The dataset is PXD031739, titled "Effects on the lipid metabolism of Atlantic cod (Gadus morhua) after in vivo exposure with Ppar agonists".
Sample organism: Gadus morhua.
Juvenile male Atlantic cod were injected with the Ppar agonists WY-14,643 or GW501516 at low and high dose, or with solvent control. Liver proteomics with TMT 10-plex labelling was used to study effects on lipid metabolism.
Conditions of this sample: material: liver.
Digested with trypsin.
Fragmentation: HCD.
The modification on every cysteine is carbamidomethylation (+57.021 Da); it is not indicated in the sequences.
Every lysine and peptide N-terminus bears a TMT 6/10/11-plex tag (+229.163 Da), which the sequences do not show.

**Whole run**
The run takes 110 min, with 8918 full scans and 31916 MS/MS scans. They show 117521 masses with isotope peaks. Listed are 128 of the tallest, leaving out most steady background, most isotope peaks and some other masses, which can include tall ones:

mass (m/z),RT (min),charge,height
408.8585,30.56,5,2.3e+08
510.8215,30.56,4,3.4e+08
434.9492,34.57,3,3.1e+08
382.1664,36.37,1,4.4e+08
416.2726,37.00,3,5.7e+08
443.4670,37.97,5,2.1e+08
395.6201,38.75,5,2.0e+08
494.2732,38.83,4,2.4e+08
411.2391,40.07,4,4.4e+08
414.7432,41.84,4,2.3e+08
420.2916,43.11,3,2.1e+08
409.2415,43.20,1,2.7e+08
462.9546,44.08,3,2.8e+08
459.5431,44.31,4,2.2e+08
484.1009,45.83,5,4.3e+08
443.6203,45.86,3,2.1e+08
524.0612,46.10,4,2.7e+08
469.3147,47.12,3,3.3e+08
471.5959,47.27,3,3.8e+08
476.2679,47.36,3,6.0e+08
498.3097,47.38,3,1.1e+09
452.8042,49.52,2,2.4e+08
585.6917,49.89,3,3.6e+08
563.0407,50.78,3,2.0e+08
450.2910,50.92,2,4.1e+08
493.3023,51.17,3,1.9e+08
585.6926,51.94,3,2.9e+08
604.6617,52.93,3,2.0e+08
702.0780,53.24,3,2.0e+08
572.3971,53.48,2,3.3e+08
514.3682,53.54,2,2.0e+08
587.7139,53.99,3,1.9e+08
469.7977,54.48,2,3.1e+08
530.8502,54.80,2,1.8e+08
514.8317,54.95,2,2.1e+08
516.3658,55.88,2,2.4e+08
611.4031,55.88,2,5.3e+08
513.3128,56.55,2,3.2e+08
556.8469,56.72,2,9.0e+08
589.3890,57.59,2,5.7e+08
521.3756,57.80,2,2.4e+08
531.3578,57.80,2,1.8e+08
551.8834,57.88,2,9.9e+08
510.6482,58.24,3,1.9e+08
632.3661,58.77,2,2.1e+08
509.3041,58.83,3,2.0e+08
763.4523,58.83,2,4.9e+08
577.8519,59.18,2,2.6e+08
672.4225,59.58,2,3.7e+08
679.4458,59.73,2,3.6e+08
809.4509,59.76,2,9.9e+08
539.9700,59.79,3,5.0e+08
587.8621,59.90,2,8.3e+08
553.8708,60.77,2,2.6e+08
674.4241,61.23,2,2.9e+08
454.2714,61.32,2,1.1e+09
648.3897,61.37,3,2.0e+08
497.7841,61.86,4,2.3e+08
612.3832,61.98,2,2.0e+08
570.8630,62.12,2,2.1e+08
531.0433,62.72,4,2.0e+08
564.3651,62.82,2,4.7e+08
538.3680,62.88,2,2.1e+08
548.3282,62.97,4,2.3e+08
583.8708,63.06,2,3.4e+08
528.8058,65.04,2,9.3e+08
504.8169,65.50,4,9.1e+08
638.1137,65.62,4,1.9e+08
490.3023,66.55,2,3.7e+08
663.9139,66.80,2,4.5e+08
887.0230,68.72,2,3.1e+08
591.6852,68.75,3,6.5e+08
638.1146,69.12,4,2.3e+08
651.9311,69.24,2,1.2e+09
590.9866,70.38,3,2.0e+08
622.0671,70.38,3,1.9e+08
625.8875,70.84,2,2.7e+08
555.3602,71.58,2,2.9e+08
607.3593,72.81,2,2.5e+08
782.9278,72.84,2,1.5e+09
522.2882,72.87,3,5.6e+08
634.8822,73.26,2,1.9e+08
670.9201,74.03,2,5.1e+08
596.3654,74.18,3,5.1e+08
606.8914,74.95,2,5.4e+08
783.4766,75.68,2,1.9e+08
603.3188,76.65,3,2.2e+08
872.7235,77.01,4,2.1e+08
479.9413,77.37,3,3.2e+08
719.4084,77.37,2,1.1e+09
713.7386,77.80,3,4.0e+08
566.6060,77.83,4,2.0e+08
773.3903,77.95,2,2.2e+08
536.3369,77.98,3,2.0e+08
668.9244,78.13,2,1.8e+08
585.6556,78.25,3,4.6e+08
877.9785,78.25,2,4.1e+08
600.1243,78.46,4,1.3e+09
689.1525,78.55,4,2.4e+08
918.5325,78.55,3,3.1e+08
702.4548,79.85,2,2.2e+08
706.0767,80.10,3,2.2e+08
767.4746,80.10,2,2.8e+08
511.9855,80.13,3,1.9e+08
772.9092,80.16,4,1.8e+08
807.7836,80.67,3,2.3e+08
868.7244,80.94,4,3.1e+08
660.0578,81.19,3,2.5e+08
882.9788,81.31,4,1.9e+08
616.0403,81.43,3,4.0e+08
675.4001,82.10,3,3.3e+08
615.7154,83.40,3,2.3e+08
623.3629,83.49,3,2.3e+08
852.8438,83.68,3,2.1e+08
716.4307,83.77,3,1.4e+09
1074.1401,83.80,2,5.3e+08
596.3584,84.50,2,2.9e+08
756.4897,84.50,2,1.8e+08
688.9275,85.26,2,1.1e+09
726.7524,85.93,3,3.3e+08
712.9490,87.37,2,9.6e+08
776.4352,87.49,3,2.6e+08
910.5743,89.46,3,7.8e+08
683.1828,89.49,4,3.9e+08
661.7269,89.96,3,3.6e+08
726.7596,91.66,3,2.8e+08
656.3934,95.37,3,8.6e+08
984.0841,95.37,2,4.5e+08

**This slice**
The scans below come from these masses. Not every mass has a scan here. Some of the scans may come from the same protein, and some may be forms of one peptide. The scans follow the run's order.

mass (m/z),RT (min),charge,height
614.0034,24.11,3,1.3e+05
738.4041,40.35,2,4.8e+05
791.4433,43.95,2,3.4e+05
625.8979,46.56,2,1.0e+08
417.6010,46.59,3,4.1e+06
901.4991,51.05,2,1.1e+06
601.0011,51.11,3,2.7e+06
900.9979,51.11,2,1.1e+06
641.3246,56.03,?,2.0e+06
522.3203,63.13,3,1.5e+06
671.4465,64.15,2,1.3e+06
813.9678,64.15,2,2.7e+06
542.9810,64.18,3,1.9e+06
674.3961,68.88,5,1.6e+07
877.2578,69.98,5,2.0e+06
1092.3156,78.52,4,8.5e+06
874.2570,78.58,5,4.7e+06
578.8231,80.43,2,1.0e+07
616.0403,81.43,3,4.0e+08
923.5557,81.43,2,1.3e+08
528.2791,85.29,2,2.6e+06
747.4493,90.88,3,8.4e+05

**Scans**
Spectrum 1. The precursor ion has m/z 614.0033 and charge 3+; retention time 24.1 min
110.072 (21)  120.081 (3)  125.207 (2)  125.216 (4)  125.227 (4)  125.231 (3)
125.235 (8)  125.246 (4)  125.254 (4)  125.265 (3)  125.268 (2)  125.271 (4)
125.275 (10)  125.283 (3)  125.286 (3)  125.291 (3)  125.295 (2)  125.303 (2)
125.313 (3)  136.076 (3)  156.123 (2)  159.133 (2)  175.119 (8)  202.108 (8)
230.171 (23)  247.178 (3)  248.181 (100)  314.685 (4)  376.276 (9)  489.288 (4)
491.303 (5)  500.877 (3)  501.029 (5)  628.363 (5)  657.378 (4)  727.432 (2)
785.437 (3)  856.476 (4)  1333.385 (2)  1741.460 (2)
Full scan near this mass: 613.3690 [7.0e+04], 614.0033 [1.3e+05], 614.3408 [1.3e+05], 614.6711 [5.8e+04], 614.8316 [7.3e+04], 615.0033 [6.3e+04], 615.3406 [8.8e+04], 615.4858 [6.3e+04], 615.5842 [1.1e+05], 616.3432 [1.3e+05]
Suggested sequence: TASPAQAQEVHDK
Confidence: 99%
Other possibilities: none
Annotated peaks: 376.276 [y1], 491.303 [y2], 628.363 [y3], 314.685 [y3^2+], 727.432 [y4], 489.288 [b3], 657.378 [b5], 785.437 [b6], 856.476 [b7], 110.072 [Imm-H], 230.171 [cleaved tag]

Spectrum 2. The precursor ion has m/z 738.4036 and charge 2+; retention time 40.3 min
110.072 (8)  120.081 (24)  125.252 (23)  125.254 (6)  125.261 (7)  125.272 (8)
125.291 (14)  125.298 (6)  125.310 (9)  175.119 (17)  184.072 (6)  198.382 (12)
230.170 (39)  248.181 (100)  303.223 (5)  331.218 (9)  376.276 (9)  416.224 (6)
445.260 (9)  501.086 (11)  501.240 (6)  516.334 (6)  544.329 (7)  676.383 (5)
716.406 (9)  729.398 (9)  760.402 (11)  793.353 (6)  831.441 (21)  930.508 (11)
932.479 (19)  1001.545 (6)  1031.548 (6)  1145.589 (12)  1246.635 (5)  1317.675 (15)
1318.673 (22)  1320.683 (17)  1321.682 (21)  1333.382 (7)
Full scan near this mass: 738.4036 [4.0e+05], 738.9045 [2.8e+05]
Suggested sequence: TNVSEAVANSVR
Confidence: 99%
Other possibilities: none
Annotated peaks: 175.119 [y1], 716.406 [y7], 932.479 [y9], 1031.548 [y10], 1145.589 [y11], 331.218 [b1], 445.260 [b2], 544.329 [b3], 760.402 [b5], 831.441 [b6], 930.508 [b7], 1001.545 [b8], 303.223 [a1], 516.334 [a3], 729.398 [precursor-H2O^2+], 230.170 [cleaved tag]

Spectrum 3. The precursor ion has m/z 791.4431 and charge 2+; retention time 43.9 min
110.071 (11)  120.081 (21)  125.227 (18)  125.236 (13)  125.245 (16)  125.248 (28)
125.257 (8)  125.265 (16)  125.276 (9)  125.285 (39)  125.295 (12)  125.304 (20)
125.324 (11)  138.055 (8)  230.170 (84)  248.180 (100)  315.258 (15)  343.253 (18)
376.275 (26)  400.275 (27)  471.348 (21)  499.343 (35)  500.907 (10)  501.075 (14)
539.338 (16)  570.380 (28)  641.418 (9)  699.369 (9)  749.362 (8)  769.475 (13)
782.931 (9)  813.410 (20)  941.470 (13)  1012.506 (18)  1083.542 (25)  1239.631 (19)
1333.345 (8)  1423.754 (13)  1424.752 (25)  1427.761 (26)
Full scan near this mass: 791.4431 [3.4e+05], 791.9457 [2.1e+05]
Suggested sequence: LGVAAQNCYK
Confidence: 99%
Other possibilities: none
Annotated peaks: 376.275 [y1], 539.338 [y2], 699.369 [y3], 813.410 [y4], 941.470 [y5], 1012.506 [y6], 1083.542 [y7], 1239.631 [y9], 343.253 [b1], 400.275 [b2], 499.343 [b3], 570.380 [b4], 641.418 [b5], 769.475 [b6], 315.258 [a1], 471.348 [a3], 782.931 [precursor-NH3^2+], 230.170 [cleaved tag]

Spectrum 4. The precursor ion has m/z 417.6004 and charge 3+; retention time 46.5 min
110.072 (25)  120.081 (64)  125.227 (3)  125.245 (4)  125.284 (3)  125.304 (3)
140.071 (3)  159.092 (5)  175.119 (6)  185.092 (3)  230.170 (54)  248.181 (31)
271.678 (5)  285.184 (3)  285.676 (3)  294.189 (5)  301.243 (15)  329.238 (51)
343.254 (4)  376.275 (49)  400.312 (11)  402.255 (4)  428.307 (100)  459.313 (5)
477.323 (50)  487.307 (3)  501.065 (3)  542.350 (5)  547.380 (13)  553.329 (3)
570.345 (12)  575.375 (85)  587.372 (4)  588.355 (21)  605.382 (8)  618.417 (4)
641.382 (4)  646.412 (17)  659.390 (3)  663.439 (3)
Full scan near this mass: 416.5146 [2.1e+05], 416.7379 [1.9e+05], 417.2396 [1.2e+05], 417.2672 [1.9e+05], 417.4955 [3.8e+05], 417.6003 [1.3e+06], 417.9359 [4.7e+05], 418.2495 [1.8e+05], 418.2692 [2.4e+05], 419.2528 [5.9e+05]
Suggested sequence: VVFAQTK
Confidence: 99%
Other possibilities: none
Annotated peaks: 376.275 [y1], 477.323 [y2], 605.382 [y3], 329.238 [b1], 428.307 [b2], 575.375 [b3], 646.412 [b4], 459.313 [y2-H2O], 587.372 [y3-H2O], 588.355 [y3-NH3], 294.189 [y3-H2O^2+], 659.390 [y4-NH3], 301.243 [a1], 400.312 [a2], 547.380 [a3], 618.417 [a4], 120.081 [Imm-F], 230.170 [cleaved tag]

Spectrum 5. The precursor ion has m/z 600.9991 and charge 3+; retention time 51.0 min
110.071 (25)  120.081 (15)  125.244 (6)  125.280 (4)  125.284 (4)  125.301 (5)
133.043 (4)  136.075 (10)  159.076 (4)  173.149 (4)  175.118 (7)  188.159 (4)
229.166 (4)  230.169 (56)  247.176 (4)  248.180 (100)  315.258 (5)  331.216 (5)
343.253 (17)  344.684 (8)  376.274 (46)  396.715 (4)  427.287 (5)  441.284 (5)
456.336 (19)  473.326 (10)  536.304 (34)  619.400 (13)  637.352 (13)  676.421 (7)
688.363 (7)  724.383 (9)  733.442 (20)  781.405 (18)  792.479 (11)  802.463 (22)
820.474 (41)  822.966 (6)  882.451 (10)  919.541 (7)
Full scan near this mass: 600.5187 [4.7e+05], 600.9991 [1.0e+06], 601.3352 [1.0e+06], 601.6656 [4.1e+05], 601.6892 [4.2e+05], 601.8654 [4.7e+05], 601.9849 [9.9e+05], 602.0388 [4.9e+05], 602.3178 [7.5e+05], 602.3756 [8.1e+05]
Suggested sequence: IIYGGSVTGSTCK
Confidence: 90%
Other possibilities: none
Annotated peaks: 376.274 [y1], 536.304 [y2], 637.352 [y3], 724.383 [y4], 781.405 [y5], 882.451 [y6], 343.253 [b1], 456.336 [b2], 619.400 [b3], 676.421 [b4], 733.442 [b5], 820.474 [b6], 919.541 [b7], 802.463 [b6-H2O], 315.258 [a1], 792.479 [a6], 159.076 [internal TG], 133.043 [Imm-C(cam)], 136.075 [Imm-Y], 230.169 [cleaved tag]

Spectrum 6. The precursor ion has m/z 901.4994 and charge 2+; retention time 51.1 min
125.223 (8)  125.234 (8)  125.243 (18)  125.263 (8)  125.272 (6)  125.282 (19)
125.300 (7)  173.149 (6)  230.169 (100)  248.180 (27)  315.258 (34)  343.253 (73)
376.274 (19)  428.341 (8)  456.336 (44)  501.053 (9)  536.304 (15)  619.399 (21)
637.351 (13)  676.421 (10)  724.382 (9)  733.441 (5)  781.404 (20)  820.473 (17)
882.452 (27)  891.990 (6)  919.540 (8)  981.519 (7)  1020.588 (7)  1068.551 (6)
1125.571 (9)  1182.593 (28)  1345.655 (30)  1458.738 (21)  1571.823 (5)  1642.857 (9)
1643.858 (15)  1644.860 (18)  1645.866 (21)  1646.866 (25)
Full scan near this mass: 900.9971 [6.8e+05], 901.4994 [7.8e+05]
Suggested sequence: IIYGGSVTGSTCK via the M+1 peak
Confidence: 99%
Other possibilities: none
Annotated peaks: 376.274 [y1], 536.304 [y2], 637.351 [y3], 724.382 [y4], 781.404 [y5], 882.452 [y6], 981.519 [y7], 1068.551 [y8], 1125.571 [y9], 1182.593 [y10], 1345.655 [y11], 1458.738 [y12], 343.253 [b1], 456.336 [b2], 619.399 [b3], 676.421 [b4], 733.441 [b5], 820.473 [b6], 919.540 [b7], 1020.588 [b8], 315.258 [a1], 428.341 [a2], 891.990 [precursor-H2O^2+], 230.169 [cleaved tag]

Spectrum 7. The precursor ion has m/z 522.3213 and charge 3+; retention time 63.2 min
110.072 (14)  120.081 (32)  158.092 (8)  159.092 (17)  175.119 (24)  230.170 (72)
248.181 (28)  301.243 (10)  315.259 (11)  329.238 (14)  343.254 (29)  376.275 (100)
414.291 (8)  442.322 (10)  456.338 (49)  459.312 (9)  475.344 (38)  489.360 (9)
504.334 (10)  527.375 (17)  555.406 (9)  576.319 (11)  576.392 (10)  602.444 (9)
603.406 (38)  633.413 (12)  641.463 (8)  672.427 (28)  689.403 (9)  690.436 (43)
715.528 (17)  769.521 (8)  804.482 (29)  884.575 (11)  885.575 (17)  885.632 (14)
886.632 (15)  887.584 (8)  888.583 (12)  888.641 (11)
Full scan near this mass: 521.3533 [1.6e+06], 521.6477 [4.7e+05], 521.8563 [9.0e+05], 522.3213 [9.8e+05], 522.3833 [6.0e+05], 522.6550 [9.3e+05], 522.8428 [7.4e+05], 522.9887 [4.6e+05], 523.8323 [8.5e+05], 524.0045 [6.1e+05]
Suggested sequence: LLFSNAGGTVK
Confidence: 99%
Other possibilities: none
Annotated peaks: 376.275 [y1], 475.344 [y2], 576.392 [y3], 633.413 [y4], 343.254 [b1], 456.338 [b2], 603.406 [b3], 690.436 [b4], 804.482 [b5], 672.427 [b4-H2O], 315.259 [a1], 120.081 [Imm-F], 230.170 [cleaved tag]

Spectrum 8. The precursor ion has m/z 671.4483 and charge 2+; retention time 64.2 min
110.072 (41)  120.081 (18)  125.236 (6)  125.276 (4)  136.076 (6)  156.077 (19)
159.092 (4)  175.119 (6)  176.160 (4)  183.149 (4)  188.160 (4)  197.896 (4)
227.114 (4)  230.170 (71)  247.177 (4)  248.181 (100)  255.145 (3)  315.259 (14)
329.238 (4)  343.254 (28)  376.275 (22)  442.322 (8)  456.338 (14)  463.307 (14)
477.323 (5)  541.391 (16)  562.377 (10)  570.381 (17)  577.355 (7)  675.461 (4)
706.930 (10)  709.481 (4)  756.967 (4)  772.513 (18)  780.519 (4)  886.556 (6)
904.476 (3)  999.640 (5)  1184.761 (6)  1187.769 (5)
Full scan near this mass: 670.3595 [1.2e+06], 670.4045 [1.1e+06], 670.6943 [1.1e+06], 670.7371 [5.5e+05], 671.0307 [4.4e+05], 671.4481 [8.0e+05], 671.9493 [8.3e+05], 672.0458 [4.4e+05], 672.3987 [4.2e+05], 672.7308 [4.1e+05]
Suggested sequence: LLNPIVSK
Confidence: 99%
Other possibilities: none
Annotated peaks: 376.275 [y1], 463.307 [y2], 562.377 [y3], 675.461 [y4], 772.513 [y5], 886.556 [y6], 999.640 [y7], 343.254 [b1], 456.338 [b2], 570.381 [b3], 780.519 [b5], 315.259 [a1], 230.170 [cleaved tag]

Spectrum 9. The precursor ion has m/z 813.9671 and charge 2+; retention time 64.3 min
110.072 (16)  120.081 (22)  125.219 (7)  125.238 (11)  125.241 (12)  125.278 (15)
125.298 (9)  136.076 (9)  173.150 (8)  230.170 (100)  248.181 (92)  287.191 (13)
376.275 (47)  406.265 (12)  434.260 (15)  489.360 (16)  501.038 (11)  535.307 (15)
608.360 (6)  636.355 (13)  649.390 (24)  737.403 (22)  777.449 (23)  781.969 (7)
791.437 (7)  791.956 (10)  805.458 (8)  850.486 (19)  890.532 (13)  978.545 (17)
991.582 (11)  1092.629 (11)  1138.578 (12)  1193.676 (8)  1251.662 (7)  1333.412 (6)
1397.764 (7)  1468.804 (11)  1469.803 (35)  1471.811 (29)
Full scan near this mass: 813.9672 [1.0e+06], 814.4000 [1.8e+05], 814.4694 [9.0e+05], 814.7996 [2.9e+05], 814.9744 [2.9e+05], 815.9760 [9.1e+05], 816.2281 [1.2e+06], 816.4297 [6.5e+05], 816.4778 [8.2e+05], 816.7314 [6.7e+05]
Suggested sequence: GFTTTLQCLK
Confidence: 99%
Other possibilities: none
Annotated peaks: 376.275 [y1], 489.360 [y2], 649.390 [y3], 777.449 [y4], 890.532 [y5], 991.582 [y6], 1092.629 [y7], 1193.676 [y8], 287.191 [b1], 434.260 [b2], 535.307 [b3], 636.355 [b4], 737.403 [b5], 850.486 [b6], 978.545 [b7], 1138.578 [b8], 1251.662 [b9], 406.265 [a2], 608.360 [a4], 805.458 [precursor-NH3^2+], 120.081 [Imm-F], 230.170 [cleaved tag]

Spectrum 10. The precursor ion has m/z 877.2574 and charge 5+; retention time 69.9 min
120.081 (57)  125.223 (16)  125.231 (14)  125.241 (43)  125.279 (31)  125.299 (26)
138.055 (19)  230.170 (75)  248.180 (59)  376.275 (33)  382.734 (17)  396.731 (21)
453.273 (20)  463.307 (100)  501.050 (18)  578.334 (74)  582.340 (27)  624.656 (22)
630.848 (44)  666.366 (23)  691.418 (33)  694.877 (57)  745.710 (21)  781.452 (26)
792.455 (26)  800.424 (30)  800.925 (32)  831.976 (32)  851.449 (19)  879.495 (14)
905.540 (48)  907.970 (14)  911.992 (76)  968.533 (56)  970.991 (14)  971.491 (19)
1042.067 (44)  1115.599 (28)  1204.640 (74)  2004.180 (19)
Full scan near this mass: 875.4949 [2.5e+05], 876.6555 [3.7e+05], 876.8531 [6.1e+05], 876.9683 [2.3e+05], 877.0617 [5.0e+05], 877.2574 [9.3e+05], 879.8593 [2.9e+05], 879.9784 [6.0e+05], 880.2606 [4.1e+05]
Suggested sequence: HTGPGILSM(ox)ANAGPNTNGSQFFLCTKPTEWLDSK via the M+2 peak
Confidence: 65%
Other possibilities: HTGPGILSM(ox)ANAGPNTN(deam)GSQFFLCTKPTEWLDSK via the M+1 peak [15%]
Annotated peaks for the first candidate: 376.275 [y1], 463.307 [y2], 578.334 [y3], 691.418 [y4], 1204.640 [y8], 781.452 [y9^2+], 831.976 [y10^2+], 911.992 [y11^2+], 968.533 [y12^2+], 1042.067 [y13^2+], 1115.599 [y14^2+], 792.455 [b6], 396.731 [b6^2+], 905.540 [b7], 453.273 [b7^2+], 120.081 [Imm-F], 230.170 [cleaved tag]

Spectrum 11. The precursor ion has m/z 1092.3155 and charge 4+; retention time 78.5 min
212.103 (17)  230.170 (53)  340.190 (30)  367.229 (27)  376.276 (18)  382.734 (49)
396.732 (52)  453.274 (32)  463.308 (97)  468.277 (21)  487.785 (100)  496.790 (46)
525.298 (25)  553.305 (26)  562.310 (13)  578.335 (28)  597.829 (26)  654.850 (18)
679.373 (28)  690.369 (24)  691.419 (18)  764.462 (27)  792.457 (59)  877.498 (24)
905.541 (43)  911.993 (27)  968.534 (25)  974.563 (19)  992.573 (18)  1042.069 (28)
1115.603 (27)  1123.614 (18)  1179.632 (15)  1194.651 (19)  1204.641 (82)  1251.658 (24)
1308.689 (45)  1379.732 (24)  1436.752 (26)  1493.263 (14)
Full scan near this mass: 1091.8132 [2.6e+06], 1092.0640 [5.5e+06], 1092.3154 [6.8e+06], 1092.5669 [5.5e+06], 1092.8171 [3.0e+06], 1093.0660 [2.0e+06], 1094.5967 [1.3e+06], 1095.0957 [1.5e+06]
Suggested sequence: HTGPGILSMANAGPNTNGSQFFLCTKPTEWLDSK via the M+2 peak
Confidence: 65%
Other possibilities: HTGPGILSMANAGPNTN(deam)GSQFFLCTKPTEWLDSK via the M+1 peak [30%]
Annotated peaks for the first candidate: 376.276 [y1], 463.308 [y2], 578.335 [y3], 691.419 [y4], 877.498 [y5], 1204.641 [y8], 911.993 [y11^2+], 968.534 [y12^2+], 1042.069 [y13^2+], 1115.603 [y14^2+], 1179.632 [y15^2+], 1251.658 [y17^2+], 1493.263 [y22^2+], 367.229 [b1], 468.277 [b2], 525.298 [b3], 679.373 [b5], 340.190 [b5^2+], 792.457 [b6], 396.732 [b6^2+], 905.541 [b7], 453.274 [b7^2+], 992.573 [b8], 496.790 [b8^2+], 1123.614 [b9], 562.310 [b9^2+], 1194.651 [b10], 597.829 [b10^2+], 1308.689 [b11], 654.850 [b11^2+], 1379.732 [b12], 690.369 [b12^2+], 1436.752 [b13], 974.563 [b8-H2O], 487.785 [b8-H2O^2+], 553.305 [b9-H2O^2+], 764.462 [a6], 212.103 [internal PN], 230.170 [cleaved tag]

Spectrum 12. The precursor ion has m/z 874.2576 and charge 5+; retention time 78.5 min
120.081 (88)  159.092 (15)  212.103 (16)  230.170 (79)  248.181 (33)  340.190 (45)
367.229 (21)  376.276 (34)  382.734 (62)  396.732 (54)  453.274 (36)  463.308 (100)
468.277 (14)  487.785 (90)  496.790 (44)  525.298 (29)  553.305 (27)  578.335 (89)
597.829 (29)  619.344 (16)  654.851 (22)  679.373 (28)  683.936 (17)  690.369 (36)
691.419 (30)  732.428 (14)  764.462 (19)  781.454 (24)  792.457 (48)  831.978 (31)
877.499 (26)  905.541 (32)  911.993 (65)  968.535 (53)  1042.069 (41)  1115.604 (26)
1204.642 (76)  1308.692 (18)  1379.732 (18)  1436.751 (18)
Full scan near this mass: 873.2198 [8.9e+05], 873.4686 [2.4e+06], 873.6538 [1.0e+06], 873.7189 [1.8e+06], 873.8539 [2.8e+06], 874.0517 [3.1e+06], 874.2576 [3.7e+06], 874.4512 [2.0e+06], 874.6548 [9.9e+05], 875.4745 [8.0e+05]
Suggested sequence: HTGPGILSMANAGPNTNGSQFFLCTKPTEWLDSK via the M+3 peak
Confidence: 80%
Other possibilities: HTGPGILSMANAGPNTN(deam)GSQFFLCTKPTEWLDSK via the M+2 peak [15%]
Annotated peaks for the first candidate: 376.276 [y1], 463.308 [y2], 578.335 [y3], 691.419 [y4], 877.499 [y5], 1204.642 [y8], 781.454 [y9^2+], 831.978 [y10^2+], 911.993 [y11^2+], 968.535 [y12^2+], 1042.069 [y13^2+], 1115.604 [y14^2+], 367.229 [b1], 468.277 [b2], 525.298 [b3], 679.373 [b5], 340.190 [b5^2+], 792.457 [b6], 396.732 [b6^2+], 905.541 [b7], 453.274 [b7^2+], 496.790 [b8^2+], 597.829 [b10^2+], 1308.692 [b11], 654.851 [b11^2+], 1379.732 [b12], 690.369 [b12^2+], 1436.751 [b13], 487.785 [b8-H2O^2+], 553.305 [b9-H2O^2+], 764.462 [a6], 212.103 [internal PN], 619.344 [internal CTK], 732.428 [internal LCTK], 120.081 [Imm-F], 159.092 [Imm-W], 230.170 [cleaved tag]

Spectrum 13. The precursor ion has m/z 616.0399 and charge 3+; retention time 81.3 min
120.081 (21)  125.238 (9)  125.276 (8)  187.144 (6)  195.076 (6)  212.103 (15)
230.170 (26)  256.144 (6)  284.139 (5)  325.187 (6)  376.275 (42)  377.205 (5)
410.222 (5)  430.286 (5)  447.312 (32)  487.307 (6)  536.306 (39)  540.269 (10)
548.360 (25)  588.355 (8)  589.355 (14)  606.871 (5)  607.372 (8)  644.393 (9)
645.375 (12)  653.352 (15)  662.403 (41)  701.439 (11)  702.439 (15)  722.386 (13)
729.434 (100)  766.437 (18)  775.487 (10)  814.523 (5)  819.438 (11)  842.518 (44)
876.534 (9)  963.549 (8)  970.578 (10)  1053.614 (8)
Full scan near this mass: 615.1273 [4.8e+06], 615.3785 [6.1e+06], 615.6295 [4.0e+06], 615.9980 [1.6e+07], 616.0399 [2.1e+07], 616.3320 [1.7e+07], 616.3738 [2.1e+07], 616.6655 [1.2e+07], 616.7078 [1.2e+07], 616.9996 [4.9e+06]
Suggested sequence: SLGELIQTLNTAK
Confidence: 99%
Other possibilities: none
Annotated peaks: 376.275 [y1], 447.312 [y2], 548.360 [y3], 662.403 [y4], 775.487 [y5], 876.534 [y6], 430.286 [b2], 487.307 [b3], 729.434 [b5], 842.518 [b6], 970.578 [b7], 644.393 [y4-H2O], 645.375 [y4-NH3], 607.372 [y9-NH3^2+], 1053.614 [b8-H2O], 701.439 [a5], 814.523 [a6], 230.170 [cleaved tag]
Likely co-fragmented peptide: M(ox)YLLFNPWCK/3 at m/z 616.00, with 536.306 [y2], 540.269 [b2], 653.352 [b3], 722.386 [y3], 766.437 [b4], 819.438 [y4]

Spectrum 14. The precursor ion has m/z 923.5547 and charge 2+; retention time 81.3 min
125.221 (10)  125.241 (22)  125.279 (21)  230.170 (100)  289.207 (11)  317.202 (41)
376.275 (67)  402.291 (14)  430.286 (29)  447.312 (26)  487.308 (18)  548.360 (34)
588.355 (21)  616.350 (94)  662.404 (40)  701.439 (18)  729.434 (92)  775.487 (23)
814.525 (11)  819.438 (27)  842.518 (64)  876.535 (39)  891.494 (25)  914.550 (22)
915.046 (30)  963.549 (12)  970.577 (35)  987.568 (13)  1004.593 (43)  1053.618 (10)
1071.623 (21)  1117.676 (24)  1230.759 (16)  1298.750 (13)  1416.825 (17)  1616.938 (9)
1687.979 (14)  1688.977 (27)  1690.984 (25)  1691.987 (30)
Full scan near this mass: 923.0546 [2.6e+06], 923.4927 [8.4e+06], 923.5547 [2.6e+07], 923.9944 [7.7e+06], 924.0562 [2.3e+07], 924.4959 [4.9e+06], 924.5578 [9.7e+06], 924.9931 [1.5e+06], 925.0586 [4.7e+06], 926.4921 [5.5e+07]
Same neutral mass as scan 13, in a different charge state and at about the same time. The peaks in common include that scan's b6, b7, y1, y2, y3, y4, y5 and y6.
Suggested sequence: SLGELIQTLNTAK
Confidence: 99%
Other possibilities: none
Annotated peaks: 376.275 [y1], 447.312 [y2], 548.360 [y3], 662.404 [y4], 775.487 [y5], 876.535 [y6], 1004.593 [y7], 1117.676 [y8], 1230.759 [y9], 1416.825 [y11], 317.202 [b1], 430.286 [b2], 487.308 [b3], 616.350 [b4], 729.434 [b5], 842.518 [b6], 970.577 [b7], 1071.623 [b8], 1298.750 [b10], 987.568 [y7-NH3], 1053.618 [b8-H2O], 289.207 [a1], 402.291 [a2], 588.355 [a4], 701.439 [a5], 814.525 [a6], 914.550 [precursor-H2O^2+], 915.046 [precursor-NH3^2+], 230.170 [cleaved tag]

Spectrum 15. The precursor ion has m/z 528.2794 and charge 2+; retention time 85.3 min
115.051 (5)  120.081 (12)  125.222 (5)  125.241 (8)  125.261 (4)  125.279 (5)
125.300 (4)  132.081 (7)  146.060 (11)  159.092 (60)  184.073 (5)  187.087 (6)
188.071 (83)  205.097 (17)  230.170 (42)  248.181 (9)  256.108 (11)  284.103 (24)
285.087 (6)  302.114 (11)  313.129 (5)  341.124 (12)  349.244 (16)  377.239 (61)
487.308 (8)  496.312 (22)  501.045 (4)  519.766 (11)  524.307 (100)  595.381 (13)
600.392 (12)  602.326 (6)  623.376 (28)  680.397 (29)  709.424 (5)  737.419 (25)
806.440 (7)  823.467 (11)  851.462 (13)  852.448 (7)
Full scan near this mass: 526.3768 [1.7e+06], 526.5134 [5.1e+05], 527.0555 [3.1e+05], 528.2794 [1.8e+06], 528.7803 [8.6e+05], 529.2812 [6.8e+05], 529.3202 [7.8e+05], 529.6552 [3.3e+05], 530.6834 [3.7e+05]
Suggested sequence: FFVGGNW
Confidence: 99%
Other possibilities: none
Annotated peaks: 205.097 [y1], 377.239 [b1], 524.307 [b2], 623.376 [b3], 680.397 [b4], 737.419 [b5], 851.462 [b6], 187.087 [y1-H2O], 302.114 [y2-NH3], 349.244 [a1], 496.312 [a2], 595.381 [a3], 709.424 [a5], 823.467 [a6], 519.766 [precursor-NH3^2+], 115.051 [internal GG], 120.081 [Imm-F], 159.092 [Imm-W], 230.170 [cleaved tag]

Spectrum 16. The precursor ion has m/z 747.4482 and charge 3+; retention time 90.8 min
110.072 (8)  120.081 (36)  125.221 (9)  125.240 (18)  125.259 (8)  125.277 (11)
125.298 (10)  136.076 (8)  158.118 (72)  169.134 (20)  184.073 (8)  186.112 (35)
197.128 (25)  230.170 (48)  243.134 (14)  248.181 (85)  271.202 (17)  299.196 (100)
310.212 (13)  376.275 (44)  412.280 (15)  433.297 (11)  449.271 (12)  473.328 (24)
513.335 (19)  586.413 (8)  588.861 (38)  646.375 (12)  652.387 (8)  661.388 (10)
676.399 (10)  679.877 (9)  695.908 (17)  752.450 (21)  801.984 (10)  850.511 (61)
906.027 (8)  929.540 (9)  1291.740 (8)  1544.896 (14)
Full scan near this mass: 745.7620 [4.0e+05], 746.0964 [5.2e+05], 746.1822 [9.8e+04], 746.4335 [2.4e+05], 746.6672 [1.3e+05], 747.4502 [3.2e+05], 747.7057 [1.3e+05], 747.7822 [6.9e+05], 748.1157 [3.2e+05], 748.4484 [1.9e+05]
Suggested sequence: unknown

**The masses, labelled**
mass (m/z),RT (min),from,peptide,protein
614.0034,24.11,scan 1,TASPAQAQEVHDK,Triosephosphate isomerase (A0A8C5BV50)
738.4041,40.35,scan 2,TNVSEAVANSVR,Triosephosphate isomerase (A0A8C5BV50)
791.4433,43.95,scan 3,LGVAAQNCYK,Triosephosphate isomerase (A0A8C5BV50)
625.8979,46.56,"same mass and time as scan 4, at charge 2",VVFAQTK,Triosephosphate isomerase (A0A8C5BV50)
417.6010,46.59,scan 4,VVFAQTK,Triosephosphate isomerase (A0A8C5BV50)
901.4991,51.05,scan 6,IIYGGSVTGSTCK via the M+1 peak,Triosephosphate isomerase (A0A8C5BV50)
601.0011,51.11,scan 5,IIYGGSVTGSTCK,Triosephosphate isomerase (A0A8C5BV50)
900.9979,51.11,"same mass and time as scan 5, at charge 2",IIYGGSVTGSTCK,Triosephosphate isomerase (A0A8C5BV50)
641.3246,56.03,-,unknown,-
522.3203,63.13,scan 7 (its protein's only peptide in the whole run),LLFSNAGGTVK,Polypyrimidine tract-binding protein 2-like (A0A8C5CEP3) (rests on one peptide)
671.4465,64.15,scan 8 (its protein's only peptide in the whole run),LLNPIVSK,NOL10 (rests on one peptide)
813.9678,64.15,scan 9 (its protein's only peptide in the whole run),GFTTTLQCLK,agpat3 (rests on one peptide)
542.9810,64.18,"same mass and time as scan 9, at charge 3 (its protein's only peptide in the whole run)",GFTTTLQCLK,agpat3 (rests on one peptide)
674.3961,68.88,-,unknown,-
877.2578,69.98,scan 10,HTGPGILSM(ox)ANAGPNTNGSQFFLCTKPTEWLDSK via the M+2 peak (uncertain),"Peptidyl-prolyl cis-trans isomerase (A0A8C4ZXA3), if the peptide is right"
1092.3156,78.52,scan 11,HTGPGILSMANAGPNTNGSQFFLCTKPTEWLDSK via the M+2 peak (uncertain),Peptidyl-prolyl cis-trans isomerase (A0A8C4ZXA3)
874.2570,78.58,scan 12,HTGPGILSMANAGPNTNGSQFFLCTKPTEWLDSK via the M+3 peak (uncertain),Peptidyl-prolyl cis-trans isomerase (A0A8C4ZXA3)
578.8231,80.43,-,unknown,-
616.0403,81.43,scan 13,SLGELIQTLNTAK,Triosephosphate isomerase (A0A8C5BV50)
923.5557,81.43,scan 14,SLGELIQTLNTAK,Triosephosphate isomerase (A0A8C5BV50)
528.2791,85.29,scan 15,FFVGGNW,Triosephosphate isomerase (A0A8C5BV50)
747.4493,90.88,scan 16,unknown,-

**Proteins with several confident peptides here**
- Scans 1, 2, 3, 4, 5, 6, 13, 14 and 15: 7 peptides of Triosephosphate isomerase (A0A8C5BV50). These scans cover residues 25-31, 39-51, 78-87, 161-167, 194-206 and 213-237 of its 267 residues.